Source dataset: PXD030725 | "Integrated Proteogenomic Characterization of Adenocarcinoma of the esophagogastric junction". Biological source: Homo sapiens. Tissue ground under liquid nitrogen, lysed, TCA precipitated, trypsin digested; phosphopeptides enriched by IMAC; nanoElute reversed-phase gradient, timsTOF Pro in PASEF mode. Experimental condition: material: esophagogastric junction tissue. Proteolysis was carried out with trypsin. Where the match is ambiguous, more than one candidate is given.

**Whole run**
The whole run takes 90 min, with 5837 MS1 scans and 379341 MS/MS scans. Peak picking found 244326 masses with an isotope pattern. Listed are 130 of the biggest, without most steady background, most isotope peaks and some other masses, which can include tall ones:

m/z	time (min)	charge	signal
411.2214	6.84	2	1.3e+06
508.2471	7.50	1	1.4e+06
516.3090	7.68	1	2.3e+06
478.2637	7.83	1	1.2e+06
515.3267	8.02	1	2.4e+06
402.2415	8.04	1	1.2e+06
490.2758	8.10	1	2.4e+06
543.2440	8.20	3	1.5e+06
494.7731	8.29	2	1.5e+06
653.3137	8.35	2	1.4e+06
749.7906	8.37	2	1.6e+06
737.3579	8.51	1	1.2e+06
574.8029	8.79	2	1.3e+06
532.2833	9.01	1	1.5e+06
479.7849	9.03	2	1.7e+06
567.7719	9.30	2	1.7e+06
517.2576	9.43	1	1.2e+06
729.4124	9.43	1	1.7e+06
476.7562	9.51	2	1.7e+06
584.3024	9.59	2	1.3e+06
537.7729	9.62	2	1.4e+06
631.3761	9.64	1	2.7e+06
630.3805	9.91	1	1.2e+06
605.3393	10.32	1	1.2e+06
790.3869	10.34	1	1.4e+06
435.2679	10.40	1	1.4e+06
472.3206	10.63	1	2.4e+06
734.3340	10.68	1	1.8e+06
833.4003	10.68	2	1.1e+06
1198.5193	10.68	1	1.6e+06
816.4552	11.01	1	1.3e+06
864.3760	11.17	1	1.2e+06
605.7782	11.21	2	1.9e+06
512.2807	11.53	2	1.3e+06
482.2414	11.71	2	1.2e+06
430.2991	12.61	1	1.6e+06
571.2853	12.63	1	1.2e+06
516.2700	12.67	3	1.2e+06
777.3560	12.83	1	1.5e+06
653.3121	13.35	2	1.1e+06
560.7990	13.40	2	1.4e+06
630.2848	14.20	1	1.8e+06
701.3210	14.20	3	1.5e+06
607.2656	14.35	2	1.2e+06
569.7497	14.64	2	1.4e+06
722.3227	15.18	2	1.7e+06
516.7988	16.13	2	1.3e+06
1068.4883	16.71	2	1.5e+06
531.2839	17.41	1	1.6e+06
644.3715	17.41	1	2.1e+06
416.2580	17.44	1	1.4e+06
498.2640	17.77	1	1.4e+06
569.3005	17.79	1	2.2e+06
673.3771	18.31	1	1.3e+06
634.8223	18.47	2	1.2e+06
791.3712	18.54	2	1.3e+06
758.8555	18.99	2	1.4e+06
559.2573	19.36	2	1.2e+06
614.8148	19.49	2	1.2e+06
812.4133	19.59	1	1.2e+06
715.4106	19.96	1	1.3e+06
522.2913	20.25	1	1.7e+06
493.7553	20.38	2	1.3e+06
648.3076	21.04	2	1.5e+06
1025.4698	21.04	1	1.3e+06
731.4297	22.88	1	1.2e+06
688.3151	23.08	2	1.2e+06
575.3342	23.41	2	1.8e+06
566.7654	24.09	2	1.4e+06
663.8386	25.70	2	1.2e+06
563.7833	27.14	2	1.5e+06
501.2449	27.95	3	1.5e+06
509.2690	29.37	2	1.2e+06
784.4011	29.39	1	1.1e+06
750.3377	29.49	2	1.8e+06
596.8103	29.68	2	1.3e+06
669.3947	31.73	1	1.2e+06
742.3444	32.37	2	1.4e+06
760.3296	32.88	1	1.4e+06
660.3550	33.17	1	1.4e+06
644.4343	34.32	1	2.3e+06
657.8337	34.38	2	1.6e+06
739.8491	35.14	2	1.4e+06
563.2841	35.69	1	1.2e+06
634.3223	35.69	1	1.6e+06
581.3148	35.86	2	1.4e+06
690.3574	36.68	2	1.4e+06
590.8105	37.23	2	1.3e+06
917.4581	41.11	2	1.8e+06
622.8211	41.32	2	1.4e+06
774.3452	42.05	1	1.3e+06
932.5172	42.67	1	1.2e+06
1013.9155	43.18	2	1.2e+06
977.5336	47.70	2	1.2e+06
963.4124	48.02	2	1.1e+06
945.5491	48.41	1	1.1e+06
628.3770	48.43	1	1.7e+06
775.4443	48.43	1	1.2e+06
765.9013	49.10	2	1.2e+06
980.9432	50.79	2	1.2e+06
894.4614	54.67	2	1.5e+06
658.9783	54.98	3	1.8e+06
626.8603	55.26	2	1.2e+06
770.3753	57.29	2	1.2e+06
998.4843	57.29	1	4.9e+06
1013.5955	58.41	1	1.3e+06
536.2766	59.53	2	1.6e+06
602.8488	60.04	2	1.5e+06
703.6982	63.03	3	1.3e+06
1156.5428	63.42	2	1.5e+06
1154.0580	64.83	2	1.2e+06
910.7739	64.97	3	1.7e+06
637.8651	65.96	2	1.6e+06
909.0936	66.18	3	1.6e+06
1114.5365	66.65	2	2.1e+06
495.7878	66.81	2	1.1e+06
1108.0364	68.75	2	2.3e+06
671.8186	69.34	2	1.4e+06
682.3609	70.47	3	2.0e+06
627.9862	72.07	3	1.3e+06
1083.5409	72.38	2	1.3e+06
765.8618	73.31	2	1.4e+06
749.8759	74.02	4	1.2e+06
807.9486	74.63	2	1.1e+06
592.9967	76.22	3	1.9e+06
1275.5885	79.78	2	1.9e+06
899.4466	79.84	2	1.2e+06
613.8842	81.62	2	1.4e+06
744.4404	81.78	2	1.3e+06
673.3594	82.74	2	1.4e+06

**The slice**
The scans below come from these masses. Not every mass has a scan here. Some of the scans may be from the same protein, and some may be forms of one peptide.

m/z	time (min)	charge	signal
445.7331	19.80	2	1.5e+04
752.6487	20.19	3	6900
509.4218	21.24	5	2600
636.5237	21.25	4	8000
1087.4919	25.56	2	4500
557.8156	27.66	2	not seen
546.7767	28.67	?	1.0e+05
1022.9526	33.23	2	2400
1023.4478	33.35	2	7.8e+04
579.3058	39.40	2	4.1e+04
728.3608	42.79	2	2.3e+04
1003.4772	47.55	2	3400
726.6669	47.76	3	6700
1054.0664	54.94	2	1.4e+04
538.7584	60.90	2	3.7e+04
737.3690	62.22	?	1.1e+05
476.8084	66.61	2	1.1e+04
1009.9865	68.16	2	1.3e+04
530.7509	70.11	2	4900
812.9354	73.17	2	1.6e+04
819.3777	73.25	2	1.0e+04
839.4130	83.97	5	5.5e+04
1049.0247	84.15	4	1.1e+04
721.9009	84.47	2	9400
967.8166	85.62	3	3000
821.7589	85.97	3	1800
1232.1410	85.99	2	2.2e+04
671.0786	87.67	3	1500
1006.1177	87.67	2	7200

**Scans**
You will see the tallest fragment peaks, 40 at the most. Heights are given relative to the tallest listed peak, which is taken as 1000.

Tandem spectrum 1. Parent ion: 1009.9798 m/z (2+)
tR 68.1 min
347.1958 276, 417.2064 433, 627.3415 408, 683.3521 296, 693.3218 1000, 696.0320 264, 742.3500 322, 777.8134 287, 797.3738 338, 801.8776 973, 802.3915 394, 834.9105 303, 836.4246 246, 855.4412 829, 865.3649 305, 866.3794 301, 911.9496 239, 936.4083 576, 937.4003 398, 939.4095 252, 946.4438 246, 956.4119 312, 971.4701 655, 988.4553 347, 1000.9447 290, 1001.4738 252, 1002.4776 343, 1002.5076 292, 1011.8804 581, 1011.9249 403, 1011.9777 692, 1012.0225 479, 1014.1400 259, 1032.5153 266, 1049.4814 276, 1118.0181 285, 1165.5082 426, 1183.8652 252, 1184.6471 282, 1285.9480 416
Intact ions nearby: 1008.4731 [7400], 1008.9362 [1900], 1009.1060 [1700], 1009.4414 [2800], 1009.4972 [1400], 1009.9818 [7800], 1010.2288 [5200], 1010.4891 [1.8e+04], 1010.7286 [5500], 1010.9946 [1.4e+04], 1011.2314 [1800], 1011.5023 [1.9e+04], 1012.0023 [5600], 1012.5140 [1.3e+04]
Likeliest peptide: SLDTPLDIDIAGDPEYER
How sure: 0.90
From: Protocadherin-1 (PCDH1, Q08174)
Ion assignments: 627.34 (b6); 693.32 (y5); 742.35 (b7); 801.88 (y14^2); 855.44 (b8); 865.36 (y7); 936.41 (y8); 1001.47 (precursor-NH3^2); 1049.48 (y9)

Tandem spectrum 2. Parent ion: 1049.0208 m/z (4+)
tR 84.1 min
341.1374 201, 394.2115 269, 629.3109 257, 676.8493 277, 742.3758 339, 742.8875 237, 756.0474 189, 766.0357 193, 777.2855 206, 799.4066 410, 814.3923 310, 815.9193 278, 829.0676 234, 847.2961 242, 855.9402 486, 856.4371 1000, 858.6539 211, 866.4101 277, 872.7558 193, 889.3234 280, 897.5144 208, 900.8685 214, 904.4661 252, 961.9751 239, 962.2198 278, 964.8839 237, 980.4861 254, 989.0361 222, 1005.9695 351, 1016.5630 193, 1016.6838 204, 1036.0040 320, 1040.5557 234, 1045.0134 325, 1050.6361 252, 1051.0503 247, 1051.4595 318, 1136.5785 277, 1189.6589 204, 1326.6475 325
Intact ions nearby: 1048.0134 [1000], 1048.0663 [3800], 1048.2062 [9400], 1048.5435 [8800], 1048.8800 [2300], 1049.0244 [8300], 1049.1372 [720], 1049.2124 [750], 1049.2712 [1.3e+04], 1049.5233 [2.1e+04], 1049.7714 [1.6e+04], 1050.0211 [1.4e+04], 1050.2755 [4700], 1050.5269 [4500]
Likeliest peptide: YLAHLEQLKEEELNPDFIEQVAEFC[Carbamidomethyl]SYILSHSNVK
How sure: 0.60
Lower-ranked matches: something else, probability 0.40
From: Guanylate-binding protein 2 (GBP2, P32456), if the peptide is right
Ion assignments: 742.38 (b12^2); 855.94 (b14^2); 866.41 (y22^3); 897.51 (y8); 904.47 (b15^2); 961.98 (b16^2); 962.22 (y32^4); 1005.97 (y17^2)

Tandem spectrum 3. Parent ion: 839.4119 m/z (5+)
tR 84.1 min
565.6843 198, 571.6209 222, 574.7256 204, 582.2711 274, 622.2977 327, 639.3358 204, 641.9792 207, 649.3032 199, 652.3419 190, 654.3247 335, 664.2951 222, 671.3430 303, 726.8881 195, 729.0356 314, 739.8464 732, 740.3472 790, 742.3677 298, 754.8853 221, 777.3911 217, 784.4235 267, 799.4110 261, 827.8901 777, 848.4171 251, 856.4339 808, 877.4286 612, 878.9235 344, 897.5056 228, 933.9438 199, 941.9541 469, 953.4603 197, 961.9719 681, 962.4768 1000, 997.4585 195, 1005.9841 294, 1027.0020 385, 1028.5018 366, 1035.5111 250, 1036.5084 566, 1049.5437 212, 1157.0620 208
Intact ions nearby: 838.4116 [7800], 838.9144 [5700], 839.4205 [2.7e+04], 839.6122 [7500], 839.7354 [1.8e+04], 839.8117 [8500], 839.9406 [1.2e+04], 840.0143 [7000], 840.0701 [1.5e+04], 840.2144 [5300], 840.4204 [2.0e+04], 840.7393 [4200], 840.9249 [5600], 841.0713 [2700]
Likeliest peptide: YLAHLEQLKEEELNPDFIEQVAEFC[Carbamidomethyl]SYILSHSNVK
How sure: 0.90
From: Guanylate-binding protein 2 (GBP2, P32456)
Ion assignments: 654.32 (y11^2); 671.34 (y6); 742.37 (b12^2); 784.42 (y7); 827.89 (y14^2); 877.43 (y15^2); 897.51 (y8); 953.46 (b16-NH3^2); 961.97 (b16^2); 962.48 (b16^2 iso1); 997.46 (y17-NH3^2); 1005.98 (y17^2); 1027.00 (b17-NH3^2); 1035.51 (b17^2)

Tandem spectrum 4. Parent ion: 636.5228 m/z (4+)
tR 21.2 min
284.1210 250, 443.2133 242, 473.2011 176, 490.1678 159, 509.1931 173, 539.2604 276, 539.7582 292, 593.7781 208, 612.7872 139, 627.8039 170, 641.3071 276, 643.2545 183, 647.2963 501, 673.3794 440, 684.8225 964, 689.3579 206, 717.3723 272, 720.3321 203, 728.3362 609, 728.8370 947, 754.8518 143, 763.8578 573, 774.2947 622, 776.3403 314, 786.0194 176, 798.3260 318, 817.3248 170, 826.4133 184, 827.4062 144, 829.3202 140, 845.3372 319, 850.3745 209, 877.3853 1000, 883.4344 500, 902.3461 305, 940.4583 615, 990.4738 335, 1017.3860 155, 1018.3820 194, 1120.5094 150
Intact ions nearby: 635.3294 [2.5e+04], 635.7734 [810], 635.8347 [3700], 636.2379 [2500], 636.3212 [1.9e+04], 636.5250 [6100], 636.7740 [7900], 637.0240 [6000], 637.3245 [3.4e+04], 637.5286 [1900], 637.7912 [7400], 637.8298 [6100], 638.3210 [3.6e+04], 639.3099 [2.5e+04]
Likeliest peptide: GMGGHGYGGAGDASSGFHGGHFVHMR
How sure: 0.99
From: Heterogeneous nuclear ribonucleoprotein H3 (HNRNPH3, P31942)
Ion assignments: 443.21 (y3); 509.19 (b12^2); 539.26 (y9^2); 539.76 (y9^2 iso1); 612.79 (y10^2); 641.31 (y11^2); 684.82 (y12^2); 689.36 (y5); 728.34 (y13^2); 728.84 (y13^2 iso1); 754.85 (y14-H2O^2); 763.86 (y14^2); 774.29 (b9); 826.41 (y6); 845.34 (b10); 883.43 (y7); 902.35 (b11); 940.46 (y8); 1017.39 (b12); 1018.38 (b12 iso1)

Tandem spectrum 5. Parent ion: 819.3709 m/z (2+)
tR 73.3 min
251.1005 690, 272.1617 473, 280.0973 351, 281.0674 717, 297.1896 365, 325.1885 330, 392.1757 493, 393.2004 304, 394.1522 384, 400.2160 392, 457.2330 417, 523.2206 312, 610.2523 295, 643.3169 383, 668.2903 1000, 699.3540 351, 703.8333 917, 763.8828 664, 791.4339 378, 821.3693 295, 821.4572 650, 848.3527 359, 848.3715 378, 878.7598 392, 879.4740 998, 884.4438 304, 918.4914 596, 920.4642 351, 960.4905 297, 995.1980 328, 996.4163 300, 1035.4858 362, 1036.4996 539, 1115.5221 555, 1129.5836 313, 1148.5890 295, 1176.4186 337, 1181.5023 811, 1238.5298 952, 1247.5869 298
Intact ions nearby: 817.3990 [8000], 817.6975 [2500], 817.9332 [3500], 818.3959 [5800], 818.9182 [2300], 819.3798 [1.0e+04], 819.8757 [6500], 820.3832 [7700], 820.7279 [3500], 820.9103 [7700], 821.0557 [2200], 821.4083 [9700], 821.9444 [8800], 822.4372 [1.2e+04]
Likeliest peptide: DYLMSTHFWGPVAN
How sure: 0.99
From: Mitochondrial pyruvate carrier 1 (MPC1, Q9Y5U8)
Ion assignments: 251.10 (a2); 392.18 (b3); 400.22 (y4); 457.23 (y5); 523.22 (b4); 610.25 (b5); 643.32 (y6); 668.29 (b11^2); 848.35 (b7); 1115.52 (y10); 1181.50 (b9); 1238.53 (b10)

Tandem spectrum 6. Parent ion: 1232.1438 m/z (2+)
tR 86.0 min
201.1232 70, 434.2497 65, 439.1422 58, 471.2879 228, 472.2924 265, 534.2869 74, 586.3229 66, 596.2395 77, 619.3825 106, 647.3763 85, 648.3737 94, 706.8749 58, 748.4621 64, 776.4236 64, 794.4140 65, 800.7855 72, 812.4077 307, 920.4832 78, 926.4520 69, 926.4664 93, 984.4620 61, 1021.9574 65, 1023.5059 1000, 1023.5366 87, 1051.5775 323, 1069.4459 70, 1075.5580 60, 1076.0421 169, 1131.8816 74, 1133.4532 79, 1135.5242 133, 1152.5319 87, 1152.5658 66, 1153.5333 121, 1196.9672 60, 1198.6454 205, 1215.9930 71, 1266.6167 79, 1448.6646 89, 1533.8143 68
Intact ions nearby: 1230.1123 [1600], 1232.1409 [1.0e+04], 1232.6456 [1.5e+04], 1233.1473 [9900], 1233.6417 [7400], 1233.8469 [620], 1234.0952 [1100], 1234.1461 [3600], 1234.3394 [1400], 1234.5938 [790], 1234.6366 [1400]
Likeliest peptide: SIIYGLQYLFLEPNPEDPLNK
How sure: 0.99
From: NEDD8-conjugating enzyme Ubc12 (UBE2M, P61081)
Ion assignments: 201.12 (b2); 471.29 (y4); 534.29 (b5); 586.32 (y5); 619.38 (a6); 647.38 (b6); 794.41 (y7-H2O); 812.41 (y7); 920.48 (b8-H2O); 926.45 (y8); 1023.51 (y9); 1051.58 (b9); 1075.56 (y18^2); 1135.52 (y10-NH3); 1152.57 (y10); 1198.65 (b10)

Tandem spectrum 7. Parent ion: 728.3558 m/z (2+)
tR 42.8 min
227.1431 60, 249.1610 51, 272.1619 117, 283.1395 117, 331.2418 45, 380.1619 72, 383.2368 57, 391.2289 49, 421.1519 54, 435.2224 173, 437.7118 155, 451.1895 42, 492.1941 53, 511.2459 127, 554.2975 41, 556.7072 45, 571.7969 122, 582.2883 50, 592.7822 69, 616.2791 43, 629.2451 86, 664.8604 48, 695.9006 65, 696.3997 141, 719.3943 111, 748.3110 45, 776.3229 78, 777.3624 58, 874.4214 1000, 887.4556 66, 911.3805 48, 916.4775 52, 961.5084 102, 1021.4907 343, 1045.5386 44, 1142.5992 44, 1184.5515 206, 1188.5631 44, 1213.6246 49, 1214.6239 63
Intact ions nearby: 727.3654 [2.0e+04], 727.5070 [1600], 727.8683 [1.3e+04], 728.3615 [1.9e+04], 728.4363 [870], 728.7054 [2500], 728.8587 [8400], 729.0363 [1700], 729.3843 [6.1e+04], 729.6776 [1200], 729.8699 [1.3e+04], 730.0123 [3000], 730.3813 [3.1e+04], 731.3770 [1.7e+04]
Likeliest peptide: SAIYFPC[Carbamidomethyl]YAHVK
How sure: 0.90
From: Electrogenic aspartate/glutamate antiporter SLC25A13, mitochondrial (SLC25A13, Q9UJS0)
Ion assignments: 272.16 (b3); 383.24 (y3); 421.15 (PC[Carbamidomethyl]Y internal); 435.22 (b4); 437.71 (y7^2); 511.25 (y8^2); 554.30 (a5); 582.29 (b5); 592.78 (y9^2); 629.25 (PC[Carbamidomethyl]YAH internal); 777.36 (y6); 874.42 (y7); 1021.49 (y8); 1184.55 (y9)

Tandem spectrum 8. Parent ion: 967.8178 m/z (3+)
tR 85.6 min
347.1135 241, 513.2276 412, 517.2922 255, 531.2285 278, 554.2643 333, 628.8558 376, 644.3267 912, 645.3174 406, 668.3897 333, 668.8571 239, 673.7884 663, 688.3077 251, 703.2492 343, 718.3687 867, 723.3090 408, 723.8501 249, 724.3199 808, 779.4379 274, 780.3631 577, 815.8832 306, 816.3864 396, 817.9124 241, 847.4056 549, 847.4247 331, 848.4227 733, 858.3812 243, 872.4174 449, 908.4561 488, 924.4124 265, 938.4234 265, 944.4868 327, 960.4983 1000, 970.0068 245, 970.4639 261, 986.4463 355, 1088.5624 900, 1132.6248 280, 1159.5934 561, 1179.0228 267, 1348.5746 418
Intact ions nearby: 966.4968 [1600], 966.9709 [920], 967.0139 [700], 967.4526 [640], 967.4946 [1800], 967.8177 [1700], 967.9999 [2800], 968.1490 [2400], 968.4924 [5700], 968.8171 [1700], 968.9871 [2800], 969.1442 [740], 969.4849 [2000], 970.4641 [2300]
Likeliest peptide: AISSGDLPC[Carbamidomethyl]MENAVLALAQIENSAAVEK
How sure: 0.90
From: Guanylate-binding protein 2 (GBP2, P32456)
Ion assignments: 513.23 (b6-H2O); 517.29 (y5); 644.33 (b7); 703.25 (PC[Carbamidomethyl]MENA internal); 718.37 (y7); 847.42 (y8); 960.50 (y9); 1088.56 (y10); 1159.59 (y11)

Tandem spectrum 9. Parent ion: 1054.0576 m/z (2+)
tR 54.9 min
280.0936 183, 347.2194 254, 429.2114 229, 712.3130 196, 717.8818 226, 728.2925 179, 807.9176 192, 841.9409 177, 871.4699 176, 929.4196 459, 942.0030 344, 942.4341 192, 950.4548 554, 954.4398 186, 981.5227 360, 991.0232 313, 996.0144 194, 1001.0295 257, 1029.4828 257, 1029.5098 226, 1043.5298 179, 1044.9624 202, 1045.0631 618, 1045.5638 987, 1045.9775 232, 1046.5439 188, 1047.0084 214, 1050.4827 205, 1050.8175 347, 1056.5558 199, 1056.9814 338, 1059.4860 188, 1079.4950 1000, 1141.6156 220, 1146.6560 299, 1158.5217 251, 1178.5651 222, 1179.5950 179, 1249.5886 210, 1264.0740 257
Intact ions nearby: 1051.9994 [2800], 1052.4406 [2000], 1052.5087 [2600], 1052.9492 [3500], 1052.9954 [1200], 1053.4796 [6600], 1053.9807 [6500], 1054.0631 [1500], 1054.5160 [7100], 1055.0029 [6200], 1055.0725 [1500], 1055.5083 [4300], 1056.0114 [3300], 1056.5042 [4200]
Likeliest peptide: KPEHTLVLLDTEGLGDIEK
How sure: 0.60
Lower-ranked matches: something else, probability 0.40
From: Guanylate-binding protein 2 (GBP2, P32456), if the peptide is right
Ion assignments: 981.52 (y18-NH3^2); 1045.06 (precursor-H2O^2); 1045.56 (precursor-NH3^2); 1059.49 (y10-NH3); 1146.66 (b10)

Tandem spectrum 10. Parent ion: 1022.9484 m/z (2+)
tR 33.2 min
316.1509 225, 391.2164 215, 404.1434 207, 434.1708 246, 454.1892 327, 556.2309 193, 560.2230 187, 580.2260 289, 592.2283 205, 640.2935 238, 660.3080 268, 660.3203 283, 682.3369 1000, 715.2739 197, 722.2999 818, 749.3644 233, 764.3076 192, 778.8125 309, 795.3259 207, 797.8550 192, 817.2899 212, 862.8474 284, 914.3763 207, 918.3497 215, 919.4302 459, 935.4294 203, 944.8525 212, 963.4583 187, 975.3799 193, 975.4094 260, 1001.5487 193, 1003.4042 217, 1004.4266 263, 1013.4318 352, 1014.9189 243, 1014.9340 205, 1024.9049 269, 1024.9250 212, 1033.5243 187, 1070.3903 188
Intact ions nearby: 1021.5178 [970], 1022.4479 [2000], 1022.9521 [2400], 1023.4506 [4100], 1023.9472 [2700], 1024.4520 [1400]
Likeliest peptide: GGSYSQAASSNSAQGSDVSLTA
How sure: 0.60
Lower-ranked matches: something else, probability 0.40
From: Putative HLA class I histocompatibility antigen, alpha chain H (HLA-H, P01893), if the peptide is right
Ion assignments: 391.22 (y4); 434.17 (b5-H2O); 580.23 (b6); 722.30 (b8); 749.36 (y8)

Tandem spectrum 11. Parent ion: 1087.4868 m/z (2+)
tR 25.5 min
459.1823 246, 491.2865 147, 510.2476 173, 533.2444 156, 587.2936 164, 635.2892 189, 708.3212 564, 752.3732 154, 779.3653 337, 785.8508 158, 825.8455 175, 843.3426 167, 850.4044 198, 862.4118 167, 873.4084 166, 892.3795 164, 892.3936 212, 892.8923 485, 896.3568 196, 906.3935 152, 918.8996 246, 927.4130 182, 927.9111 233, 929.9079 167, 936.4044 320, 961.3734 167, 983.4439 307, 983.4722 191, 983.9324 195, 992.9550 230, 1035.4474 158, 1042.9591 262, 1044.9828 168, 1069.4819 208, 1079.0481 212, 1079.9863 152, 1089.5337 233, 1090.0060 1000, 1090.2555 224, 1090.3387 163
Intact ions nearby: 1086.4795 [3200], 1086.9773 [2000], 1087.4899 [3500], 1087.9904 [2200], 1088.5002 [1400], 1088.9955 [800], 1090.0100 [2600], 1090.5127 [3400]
Likeliest peptide: KGGSYSQAASSN[Deamidated]SAQGSDVSLTA
How sure: 0.30
Lower-ranked matches: KGGSYSQAASSNSAQ[Deamidated]GSDVSLTA, probability 0.15; something else, probability 0.55
From: Putative HLA class I histocompatibility antigen, alpha chain H (HLA-H, P01893), if the peptide is right
Ion assignments for the leading candidate: 587.29 (y6-H2O); 708.32 (b7); 779.37 (b8); 850.40 (b9); 892.39 (b19^2); 983.44 (b21-H2O^2); 983.93 (b21-NH3^2); 1042.96 (b22^2)

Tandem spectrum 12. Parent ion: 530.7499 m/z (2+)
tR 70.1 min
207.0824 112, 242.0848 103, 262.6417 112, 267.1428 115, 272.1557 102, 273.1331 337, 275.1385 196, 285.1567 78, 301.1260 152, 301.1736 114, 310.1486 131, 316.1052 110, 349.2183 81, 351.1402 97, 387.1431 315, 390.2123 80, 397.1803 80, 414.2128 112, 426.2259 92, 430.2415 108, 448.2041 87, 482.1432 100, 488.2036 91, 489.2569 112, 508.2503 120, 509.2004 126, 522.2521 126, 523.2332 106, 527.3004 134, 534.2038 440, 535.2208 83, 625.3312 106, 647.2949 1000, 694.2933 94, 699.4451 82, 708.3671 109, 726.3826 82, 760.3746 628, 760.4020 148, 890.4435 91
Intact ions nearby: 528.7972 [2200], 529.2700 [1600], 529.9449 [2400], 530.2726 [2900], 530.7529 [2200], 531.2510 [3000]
Likeliest peptide: NWLLFAC[Carbamidomethyl]H
How sure: 0.99
From: Mitochondrial pyruvate carrier 1 (MPC1, Q9Y5U8)
Ion assignments: 273.13 (a2); 301.13 (b2); 316.11 (y2); 387.14 (y3); 397.18 (b3-NH3); 414.21 (b3); 527.30 (b4); 534.20 (y4); 647.29 (y5); 760.37 (y6)

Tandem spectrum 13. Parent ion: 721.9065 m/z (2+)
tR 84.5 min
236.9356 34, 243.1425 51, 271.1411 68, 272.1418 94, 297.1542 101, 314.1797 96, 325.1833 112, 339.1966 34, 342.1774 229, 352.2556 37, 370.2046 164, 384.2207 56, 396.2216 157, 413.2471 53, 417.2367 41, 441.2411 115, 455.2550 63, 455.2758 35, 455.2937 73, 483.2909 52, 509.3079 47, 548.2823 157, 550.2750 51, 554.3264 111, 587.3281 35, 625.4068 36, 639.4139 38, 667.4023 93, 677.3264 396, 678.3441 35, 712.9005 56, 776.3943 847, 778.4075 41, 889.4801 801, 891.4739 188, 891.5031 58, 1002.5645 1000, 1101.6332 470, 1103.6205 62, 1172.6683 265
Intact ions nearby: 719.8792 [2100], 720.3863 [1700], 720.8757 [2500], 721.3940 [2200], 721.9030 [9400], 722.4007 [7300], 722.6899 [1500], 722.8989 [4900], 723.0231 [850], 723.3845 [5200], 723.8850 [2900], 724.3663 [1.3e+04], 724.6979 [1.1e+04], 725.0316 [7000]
Likeliest peptide: AAGAAVLLVEMLER
How sure: 0.99
From: Solute carrier family 15 member 3 (SLC15A3, Q8IY34)
Ion assignments: 243.14 (a4); 271.14 (b4); 314.18 (a5); 342.18 (b5); 413.25 (a6); 441.24 (b6); 548.28 (y4); 554.33 (b7); 639.41 (a8); 667.40 (b8); 677.33 (y5); 712.90 (precursor-H2O^2); 776.39 (y6); 889.48 (y7); 1002.56 (y8); 1101.63 (y9); 1172.67 (y10)

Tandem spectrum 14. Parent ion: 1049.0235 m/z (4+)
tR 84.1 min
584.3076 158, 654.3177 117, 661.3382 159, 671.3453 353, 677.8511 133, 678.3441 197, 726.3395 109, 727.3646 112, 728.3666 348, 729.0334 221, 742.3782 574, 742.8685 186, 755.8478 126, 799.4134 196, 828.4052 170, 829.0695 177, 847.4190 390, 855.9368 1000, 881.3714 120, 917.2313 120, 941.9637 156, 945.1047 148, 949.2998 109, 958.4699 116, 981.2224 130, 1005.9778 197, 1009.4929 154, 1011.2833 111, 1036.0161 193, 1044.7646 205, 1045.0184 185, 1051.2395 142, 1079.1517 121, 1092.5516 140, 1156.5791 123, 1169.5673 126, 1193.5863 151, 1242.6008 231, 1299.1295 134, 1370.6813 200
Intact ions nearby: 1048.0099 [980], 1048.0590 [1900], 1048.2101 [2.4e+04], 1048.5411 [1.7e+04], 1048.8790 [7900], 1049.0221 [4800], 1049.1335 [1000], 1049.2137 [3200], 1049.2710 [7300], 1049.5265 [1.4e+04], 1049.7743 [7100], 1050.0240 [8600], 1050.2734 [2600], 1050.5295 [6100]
The same neutral mass as scan 3, at another charge and at about the same time. Recurring here: that scan's b12^2, y6, y11^2 and y17^2.
Likeliest peptide: YLAHLEQLKEEELNPDFIEQVAEFC[Carbamidomethyl]SYILSHSNVK
How sure: 0.90
From: Guanylate-binding protein 2 (GBP2, P32456)
Ion assignments: 584.31 (y5); 654.32 (y11^2); 671.35 (y6); 677.85 (b11^2); 727.36 (b6); 728.37 (b18^3); 742.38 (b12^2); 828.41 (y21^3); 847.42 (b14-NH3^2); 855.94 (b14^2); 1005.98 (y17^2); 1044.76 (precursor-NH3^4); 1045.02 (precursor-NH3^4 iso1); 1156.58 (b19^2); 1193.59 (y20^2); 1299.13 (y22^2)

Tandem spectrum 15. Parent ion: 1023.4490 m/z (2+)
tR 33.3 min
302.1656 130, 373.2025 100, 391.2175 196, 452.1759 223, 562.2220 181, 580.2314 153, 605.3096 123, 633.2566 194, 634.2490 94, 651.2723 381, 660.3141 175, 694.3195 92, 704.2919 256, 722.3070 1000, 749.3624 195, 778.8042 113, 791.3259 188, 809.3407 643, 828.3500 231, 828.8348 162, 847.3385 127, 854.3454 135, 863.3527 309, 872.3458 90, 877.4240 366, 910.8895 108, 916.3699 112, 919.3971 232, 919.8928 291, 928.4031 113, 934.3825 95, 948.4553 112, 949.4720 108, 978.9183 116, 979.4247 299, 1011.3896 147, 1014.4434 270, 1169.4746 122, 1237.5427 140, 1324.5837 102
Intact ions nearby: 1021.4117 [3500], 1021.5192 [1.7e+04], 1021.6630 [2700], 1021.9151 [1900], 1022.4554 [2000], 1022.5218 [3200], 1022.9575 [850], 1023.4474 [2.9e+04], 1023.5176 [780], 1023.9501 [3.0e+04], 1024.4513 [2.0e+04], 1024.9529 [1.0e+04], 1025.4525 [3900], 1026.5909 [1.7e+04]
Likeliest peptide: GGSYSQAASSN[Deamidated]SAQGSDVSLTA
How sure: 0.98
From: Putative HLA class I histocompatibility antigen, alpha chain H (HLA-H, P01893)
Ion assignments: 373.20 (y4-H2O); 391.22 (y4); 452.18 (b5); 562.22 (b6-H2O); 580.23 (b6); 605.31 (y6); 633.26 (b7-H2O); 634.25 (b7-NH3); 651.27 (b7); 704.29 (b8-H2O); 722.31 (b8); 749.36 (y8); 791.33 (b9-H2O); 809.34 (b9); 877.42 (y9); 948.46 (y10); 1011.39 (b11); 1014.44 (precursor-H2O^2); 1169.47 (b13); 1237.54 (y13); 1324.58 (y14)

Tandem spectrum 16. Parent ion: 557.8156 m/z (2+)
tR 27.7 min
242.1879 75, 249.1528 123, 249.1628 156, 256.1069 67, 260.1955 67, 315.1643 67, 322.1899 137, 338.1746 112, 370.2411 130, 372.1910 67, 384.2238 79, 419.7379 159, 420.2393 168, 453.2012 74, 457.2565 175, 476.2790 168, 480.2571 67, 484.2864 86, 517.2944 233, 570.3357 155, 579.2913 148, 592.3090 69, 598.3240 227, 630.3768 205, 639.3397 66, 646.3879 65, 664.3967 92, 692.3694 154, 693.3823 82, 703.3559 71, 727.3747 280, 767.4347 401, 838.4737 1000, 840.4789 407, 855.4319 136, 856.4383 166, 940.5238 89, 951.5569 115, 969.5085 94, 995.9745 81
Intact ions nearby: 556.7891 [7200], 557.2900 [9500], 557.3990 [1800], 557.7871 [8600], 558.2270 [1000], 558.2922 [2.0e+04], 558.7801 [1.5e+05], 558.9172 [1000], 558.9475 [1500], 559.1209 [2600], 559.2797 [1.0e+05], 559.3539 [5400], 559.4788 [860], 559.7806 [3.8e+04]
Likeliest peptide: YLAHLEQLK
How sure: 0.99
From: Guanylate-binding protein 2 (GBP2, P32456)
Ion assignments: 249.16 (a2); 260.20 (y2); 370.24 (y3-H2O); 384.22 (y6^2); 419.74 (y7^2); 420.24 (y7^2 iso1); 476.28 (y8^2); 517.29 (y4); 570.34 (a5); 598.32 (b5); 630.38 (y5); 727.37 (b6); 767.43 (y6); 838.47 (y7); 855.43 (b7); 951.56 (y8)

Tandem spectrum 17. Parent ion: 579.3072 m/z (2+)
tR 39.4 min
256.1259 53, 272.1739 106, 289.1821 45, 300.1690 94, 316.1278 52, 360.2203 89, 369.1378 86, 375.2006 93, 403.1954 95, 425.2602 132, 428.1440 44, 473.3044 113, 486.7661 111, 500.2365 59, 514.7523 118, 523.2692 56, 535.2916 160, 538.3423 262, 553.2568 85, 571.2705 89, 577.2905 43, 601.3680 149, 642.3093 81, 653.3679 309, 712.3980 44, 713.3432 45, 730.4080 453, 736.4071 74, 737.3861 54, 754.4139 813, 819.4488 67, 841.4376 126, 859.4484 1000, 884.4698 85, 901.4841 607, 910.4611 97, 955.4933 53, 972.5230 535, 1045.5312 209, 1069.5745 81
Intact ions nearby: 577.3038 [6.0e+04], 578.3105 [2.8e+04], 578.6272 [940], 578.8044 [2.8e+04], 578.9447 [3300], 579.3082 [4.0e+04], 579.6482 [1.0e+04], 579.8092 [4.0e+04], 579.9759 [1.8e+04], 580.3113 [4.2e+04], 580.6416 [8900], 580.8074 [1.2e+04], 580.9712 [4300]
Likeliest peptide: ARARQEEAAR
How sure: 0.75
Lower-ranked matches: something else, probability 0.25
From: Methylcytosine dioxygenase TET3 (TET3, O43151), if the peptide is right
Ion assignments: 300.17 (y3-NH3); 712.40 (b6); 841.44 (b7); 859.45 (y7)
Likely interfering peptide: LWEEQLAAAK, 2+, precursor 579.81. Ions: 473.30 (y5); 601.37 (y6); 730.41 (y7); 1045.53 (y9)

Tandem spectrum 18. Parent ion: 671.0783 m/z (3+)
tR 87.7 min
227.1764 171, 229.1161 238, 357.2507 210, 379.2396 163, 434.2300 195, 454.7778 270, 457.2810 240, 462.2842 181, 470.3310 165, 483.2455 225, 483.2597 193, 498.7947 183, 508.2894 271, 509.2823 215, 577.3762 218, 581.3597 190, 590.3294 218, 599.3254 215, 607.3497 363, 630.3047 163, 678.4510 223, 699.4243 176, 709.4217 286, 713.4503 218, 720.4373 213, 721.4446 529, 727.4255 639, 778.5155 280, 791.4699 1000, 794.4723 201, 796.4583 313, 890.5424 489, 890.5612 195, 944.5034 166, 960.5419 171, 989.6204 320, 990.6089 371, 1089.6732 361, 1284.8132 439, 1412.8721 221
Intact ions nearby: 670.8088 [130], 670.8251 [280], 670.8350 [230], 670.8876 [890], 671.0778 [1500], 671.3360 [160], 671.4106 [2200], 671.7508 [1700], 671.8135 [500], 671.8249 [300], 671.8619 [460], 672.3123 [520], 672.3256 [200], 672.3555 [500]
Likeliest peptide: ILSAITQPVVVVAIVGLYR
How sure: 0.99
From: Guanylate-binding protein 2 (GBP2, P32456) (or a close relative)
Ion assignments: 227.18 (b2); 508.29 (y4); 581.36 (b6-H2O); 590.33 (y5-NH3); 607.35 (y5); 709.42 (b7-H2O); 720.44 (y6); 727.43 (b7); 791.47 (y7); 890.54 (y8); 989.62 (y9); 1284.81 (y12); 1412.87 (y13)

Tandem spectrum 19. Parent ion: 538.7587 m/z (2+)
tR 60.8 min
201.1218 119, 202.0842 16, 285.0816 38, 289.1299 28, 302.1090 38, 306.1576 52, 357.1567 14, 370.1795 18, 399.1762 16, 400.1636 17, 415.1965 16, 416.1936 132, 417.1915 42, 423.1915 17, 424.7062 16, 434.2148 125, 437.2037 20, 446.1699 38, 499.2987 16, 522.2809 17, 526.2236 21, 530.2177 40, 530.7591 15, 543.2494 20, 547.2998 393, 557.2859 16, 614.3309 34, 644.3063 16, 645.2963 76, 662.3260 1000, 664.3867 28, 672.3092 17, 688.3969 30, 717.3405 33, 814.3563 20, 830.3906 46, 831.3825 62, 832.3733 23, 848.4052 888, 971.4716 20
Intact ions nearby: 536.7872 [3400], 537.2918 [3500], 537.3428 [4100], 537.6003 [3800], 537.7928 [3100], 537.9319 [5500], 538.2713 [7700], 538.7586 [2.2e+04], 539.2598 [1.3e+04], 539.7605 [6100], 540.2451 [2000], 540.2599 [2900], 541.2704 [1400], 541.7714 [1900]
Likeliest peptide: DIWDIQMR
How sure: 0.99
From: Guanylate-binding protein 2 (GBP2, P32456)
Ion assignments: 201.12 (a2); 289.13 (y2-NH3); 306.16 (y2); 415.20 (b3); 416.19 (y6-NH3^2); 417.19 (y3-NH3); 424.71 (y6^2); 434.21 (y3); 530.22 (b4); 547.30 (y4); 645.30 (y5-NH3); 662.33 (y5); 830.39 (y6-H2O); 831.38 (y6-NH3); 848.41 (y6)

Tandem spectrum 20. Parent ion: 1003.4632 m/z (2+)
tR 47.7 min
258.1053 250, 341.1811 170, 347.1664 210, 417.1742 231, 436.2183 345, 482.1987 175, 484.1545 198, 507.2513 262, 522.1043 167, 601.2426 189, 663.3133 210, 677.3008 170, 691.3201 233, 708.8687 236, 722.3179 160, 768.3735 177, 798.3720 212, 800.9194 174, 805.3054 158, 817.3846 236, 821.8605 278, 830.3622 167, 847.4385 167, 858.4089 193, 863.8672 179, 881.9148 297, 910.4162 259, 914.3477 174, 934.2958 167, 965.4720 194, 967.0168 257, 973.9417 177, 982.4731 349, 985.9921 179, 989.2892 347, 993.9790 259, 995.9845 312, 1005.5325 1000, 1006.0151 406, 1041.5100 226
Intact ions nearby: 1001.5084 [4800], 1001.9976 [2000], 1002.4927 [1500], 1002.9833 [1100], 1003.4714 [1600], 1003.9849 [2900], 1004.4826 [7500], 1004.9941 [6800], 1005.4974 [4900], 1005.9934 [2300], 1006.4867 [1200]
Likeliest peptide: GEADVEFVTHEDAVAAMSK
How sure: 0.60
Lower-ranked matches: something else, probability 0.40
From: Heterogeneous nuclear ribonucleoprotein H3 (HNRNPH3, P31942), if the peptide is right
Ion assignments: 258.11 (b3); 347.17 (y3-H2O); 436.22 (y4); 507.25 (y5); 601.24 (b6); 817.38 (y15^2); 910.42 (y17^2)

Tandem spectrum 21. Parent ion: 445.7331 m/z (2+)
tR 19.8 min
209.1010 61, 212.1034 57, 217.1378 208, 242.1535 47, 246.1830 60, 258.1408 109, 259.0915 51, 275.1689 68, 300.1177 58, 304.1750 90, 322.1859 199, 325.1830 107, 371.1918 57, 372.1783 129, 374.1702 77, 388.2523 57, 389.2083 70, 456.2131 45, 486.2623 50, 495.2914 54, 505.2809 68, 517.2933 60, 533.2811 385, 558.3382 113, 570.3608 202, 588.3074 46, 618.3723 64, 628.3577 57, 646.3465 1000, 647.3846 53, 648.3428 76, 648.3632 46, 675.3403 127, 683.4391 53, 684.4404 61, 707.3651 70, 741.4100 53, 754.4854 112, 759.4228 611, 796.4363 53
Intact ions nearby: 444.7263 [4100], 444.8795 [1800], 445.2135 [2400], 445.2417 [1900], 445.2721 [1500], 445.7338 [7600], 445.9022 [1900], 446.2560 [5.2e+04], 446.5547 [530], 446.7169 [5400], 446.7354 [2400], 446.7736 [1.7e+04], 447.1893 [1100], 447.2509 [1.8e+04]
Likeliest peptide: MLEEIQK
How sure: 0.65
Lower-ranked matches: MIEELQK, probability 0.35
From: Guanylate-binding protein 2 (GBP2, P32456) (or a close relative)
Ion assignments for the leading candidate: 217.14 (a2); 258.14 (y2-NH3); 259.09 (EE internal); 275.17 (y2); 371.19 (EIQ internal); 374.17 (b3); 388.25 (y3); 517.29 (y4); 741.41 (y6-H2O); 759.42 (y6)

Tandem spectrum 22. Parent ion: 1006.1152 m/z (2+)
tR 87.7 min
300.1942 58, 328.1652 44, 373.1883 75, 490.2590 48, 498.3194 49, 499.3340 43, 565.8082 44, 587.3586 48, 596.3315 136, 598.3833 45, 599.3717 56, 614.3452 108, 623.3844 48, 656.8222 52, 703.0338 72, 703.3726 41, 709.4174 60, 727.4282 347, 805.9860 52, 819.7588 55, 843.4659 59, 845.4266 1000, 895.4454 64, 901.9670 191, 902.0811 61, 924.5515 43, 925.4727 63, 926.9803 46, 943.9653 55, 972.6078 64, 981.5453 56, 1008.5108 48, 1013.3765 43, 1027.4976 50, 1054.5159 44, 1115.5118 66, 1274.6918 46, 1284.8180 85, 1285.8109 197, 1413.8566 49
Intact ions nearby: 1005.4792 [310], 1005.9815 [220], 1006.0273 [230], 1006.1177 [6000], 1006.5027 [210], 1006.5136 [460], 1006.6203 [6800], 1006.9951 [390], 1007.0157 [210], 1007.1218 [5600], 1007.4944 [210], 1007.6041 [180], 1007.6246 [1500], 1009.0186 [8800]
Likeliest peptide: ILSAITQPVVVVAIVGLYR
How sure: 0.60
Lower-ranked matches: something else, probability 0.40
From: Guanylate-binding protein 2 (GBP2, P32456) (or a close relative), if the peptide is right
Ion assignments: 498.32 (b5); 599.37 (b6); 709.42 (b7-H2O); 727.43 (b7); 1284.82 (y12)

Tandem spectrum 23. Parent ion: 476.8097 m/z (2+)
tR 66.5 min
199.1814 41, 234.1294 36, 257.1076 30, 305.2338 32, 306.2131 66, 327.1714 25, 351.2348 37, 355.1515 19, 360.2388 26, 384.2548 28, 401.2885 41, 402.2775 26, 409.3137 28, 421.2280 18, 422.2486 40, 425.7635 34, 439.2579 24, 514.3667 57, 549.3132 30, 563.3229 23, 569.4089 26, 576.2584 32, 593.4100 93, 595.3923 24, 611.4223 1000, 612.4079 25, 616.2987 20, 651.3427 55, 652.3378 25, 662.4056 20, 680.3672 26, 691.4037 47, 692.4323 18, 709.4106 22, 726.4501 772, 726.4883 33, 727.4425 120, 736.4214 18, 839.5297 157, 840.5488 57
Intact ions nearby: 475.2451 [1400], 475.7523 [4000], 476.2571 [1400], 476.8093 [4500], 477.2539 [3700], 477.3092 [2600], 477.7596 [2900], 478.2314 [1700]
Likeliest peptide: LIDPLLLR
How sure: 0.99
From: Solute carrier family 15 member 3 (SLC15A3, Q8IY34)
Ion assignments: 199.18 (a2); 306.21 (y5^2); 384.25 (y3-NH3); 401.29 (y3); 439.26 (b4); 514.37 (y4); 611.42 (y5); 709.41 (y6-NH3); 726.45 (y6); 839.53 (y7)

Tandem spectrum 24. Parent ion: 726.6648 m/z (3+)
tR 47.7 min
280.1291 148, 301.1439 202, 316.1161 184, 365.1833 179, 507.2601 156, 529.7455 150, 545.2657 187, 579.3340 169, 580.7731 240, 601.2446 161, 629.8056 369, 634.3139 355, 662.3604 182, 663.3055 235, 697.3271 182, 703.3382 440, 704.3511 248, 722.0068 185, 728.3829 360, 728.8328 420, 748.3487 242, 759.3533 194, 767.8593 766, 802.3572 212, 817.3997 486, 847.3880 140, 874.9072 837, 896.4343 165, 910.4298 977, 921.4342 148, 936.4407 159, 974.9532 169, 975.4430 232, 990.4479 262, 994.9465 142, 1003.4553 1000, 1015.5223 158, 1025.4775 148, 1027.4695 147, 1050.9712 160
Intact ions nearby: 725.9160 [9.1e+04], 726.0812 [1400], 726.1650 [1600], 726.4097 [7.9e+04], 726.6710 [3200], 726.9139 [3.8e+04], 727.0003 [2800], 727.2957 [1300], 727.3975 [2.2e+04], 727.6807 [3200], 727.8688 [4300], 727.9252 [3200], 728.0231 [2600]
Likeliest peptide: ATGEADVEFVTHEDAVAAMSK
How sure: 0.99
From: Heterogeneous nuclear ribonucleoprotein H3 (HNRNPH3, P31942)
Ion assignments: 365.18 (y3); 507.26 (y5); 529.75 (y10^2); 629.81 (y12^2); 703.34 (y13^2); 759.35 (y14-NH3^2); 767.86 (y14^2); 817.40 (y15^2); 874.91 (y16^2); 910.43 (y17^2); 921.43 (y9); 974.95 (y18^2); 994.95 (y19-NH3^2); 1003.46 (y19^2)

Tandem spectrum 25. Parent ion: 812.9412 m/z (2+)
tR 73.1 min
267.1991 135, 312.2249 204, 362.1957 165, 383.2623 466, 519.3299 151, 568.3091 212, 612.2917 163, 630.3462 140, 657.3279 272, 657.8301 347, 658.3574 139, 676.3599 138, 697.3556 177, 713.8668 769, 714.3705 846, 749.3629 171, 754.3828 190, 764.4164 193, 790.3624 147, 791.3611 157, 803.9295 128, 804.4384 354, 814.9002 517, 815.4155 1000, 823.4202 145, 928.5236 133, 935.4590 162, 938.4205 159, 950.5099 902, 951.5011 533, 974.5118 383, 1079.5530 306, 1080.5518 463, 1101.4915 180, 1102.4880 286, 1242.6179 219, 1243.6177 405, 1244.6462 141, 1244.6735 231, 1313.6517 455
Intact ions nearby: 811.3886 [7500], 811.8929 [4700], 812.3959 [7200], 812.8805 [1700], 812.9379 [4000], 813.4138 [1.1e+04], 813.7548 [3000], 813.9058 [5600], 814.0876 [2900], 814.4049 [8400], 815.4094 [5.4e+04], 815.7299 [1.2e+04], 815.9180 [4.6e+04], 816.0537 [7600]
Likeliest peptide: no confident match

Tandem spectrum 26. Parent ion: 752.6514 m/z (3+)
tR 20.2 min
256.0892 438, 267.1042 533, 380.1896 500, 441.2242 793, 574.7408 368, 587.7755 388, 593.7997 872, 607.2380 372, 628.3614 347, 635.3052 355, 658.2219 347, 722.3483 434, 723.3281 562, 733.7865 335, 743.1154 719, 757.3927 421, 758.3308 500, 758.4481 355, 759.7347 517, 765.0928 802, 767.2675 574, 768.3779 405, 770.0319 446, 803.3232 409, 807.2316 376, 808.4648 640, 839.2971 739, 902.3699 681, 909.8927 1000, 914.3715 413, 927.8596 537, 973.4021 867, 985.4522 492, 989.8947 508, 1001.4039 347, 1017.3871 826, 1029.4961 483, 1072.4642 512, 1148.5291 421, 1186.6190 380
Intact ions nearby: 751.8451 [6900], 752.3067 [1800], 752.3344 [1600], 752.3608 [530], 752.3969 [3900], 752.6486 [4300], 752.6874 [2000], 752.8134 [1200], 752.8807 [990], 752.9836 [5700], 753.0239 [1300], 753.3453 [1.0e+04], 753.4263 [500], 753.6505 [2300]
Likeliest peptide: GMGGHGYGGAGDASSGFHGGHFVH
How sure: 0.55
Lower-ranked matches: something else, probability 0.45
From: Heterogeneous nuclear ribonucleoprotein H3 (HNRNPH3, P31942), if the peptide is right
Ion assignments: 733.79 (b17^2); 902.37 (b11); 927.86 (b21^2); 1001.40 (b22^2); 1017.39 (b12)

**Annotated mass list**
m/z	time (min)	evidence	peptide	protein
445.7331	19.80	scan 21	MLEEIQK (I or L uncertain)	GBP2 (or a close relative)
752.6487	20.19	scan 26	GMGGHGYGGAGDASSGFHGGHFVH (uncertain)	HNRNPH3, if the peptide is right
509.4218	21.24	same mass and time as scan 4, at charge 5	GMGGHGYGGAGDASSGFHGGHFVHMR	HNRNPH3
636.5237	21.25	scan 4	GMGGHGYGGAGDASSGFHGGHFVHMR	HNRNPH3
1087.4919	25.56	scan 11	KGGSYSQAASSN[Deamidated]SAQGSDVSLTA (only a guess)	HLA-H, if the peptide is right
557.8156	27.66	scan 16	YLAHLEQLK	GBP2
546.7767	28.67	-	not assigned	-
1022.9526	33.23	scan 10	GGSYSQAASSNSAQGSDVSLTA (uncertain)	HLA-H, if the peptide is right
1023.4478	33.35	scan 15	GGSYSQAASSN[Deamidated]SAQGSDVSLTA	HLA-H
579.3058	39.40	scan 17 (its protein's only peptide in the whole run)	ARARQEEAAR (uncertain)	TET3, if the peptide is right (rests on one peptide)
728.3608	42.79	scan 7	SAIYFPC[Carbamidomethyl]YAHVK	SLC25A13
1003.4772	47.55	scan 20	GEADVEFVTHEDAVAAMSK (uncertain)	HNRNPH3, if the peptide is right
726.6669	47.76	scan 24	ATGEADVEFVTHEDAVAAMSK	HNRNPH3
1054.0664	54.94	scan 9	KPEHTLVLLDTEGLGDIEK (uncertain)	GBP2, if the peptide is right
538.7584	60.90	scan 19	DIWDIQMR	GBP2
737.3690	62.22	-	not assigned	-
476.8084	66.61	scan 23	LIDPLLLR	SLC15A3
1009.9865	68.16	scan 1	SLDTPLDIDIAGDPEYER	PCDH1
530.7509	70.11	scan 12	NWLLFAC[Carbamidomethyl]H	MPC1
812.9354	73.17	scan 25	not assigned	-
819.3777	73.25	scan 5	DYLMSTHFWGPVAN	MPC1
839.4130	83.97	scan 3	YLAHLEQLKEEELNPDFIEQVAEFC[Carbamidomethyl]SYILSHSNVK	GBP2
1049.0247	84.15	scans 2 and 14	YLAHLEQLKEEELNPDFIEQVAEFC[Carbamidomethyl]SYILSHSNVK	GBP2
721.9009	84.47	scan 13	AAGAAVLLVEMLER	SLC15A3
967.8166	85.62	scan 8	AISSGDLPC[Carbamidomethyl]MENAVLALAQIENSAAVEK	GBP2
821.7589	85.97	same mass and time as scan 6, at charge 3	SIIYGLQYLFLEPNPEDPLNK	UBE2M
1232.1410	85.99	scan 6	SIIYGLQYLFLEPNPEDPLNK	UBE2M
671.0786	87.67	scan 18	ILSAITQPVVVVAIVGLYR	GBP2 (or a close relative)
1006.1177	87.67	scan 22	ILSAITQPVVVVAIVGLYR (uncertain)	GBP2 (or a close relative), if the peptide is right

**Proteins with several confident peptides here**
- Scans 3, 8, 14, 16, 18, 19 and 21: 6 peptides of Guanylate-binding protein 2 (GBP2, P32456). These scans cover residues 30-48, 244-278, 301-328, 503-509 and 573-580 of its 591 residues. 2 of the peptides could also come from a close relative. Scans 2, 9 and 22 may belong here too.
- Scans 4 and 24: 2 peptides of Heterogeneous nuclear ribonucleoprotein H3 (HNRNPH3, P31942). These scans cover residues 175-200 and 233-253 of its 346 residues. Scans 20 and 26 may belong here too.
- Scans 5 and 12: 2 peptides of Mitochondrial pyruvate carrier 1 (MPC1, Q9Y5U8). These scans cover residues 20-33 and 77-84 of its 109 residues.
- Scans 13 and 23: 2 peptides of Solute carrier family 15 member 3 (SLC15A3, Q8IY34). These scans cover residues 33-46 and 393-400 of its 581 residues.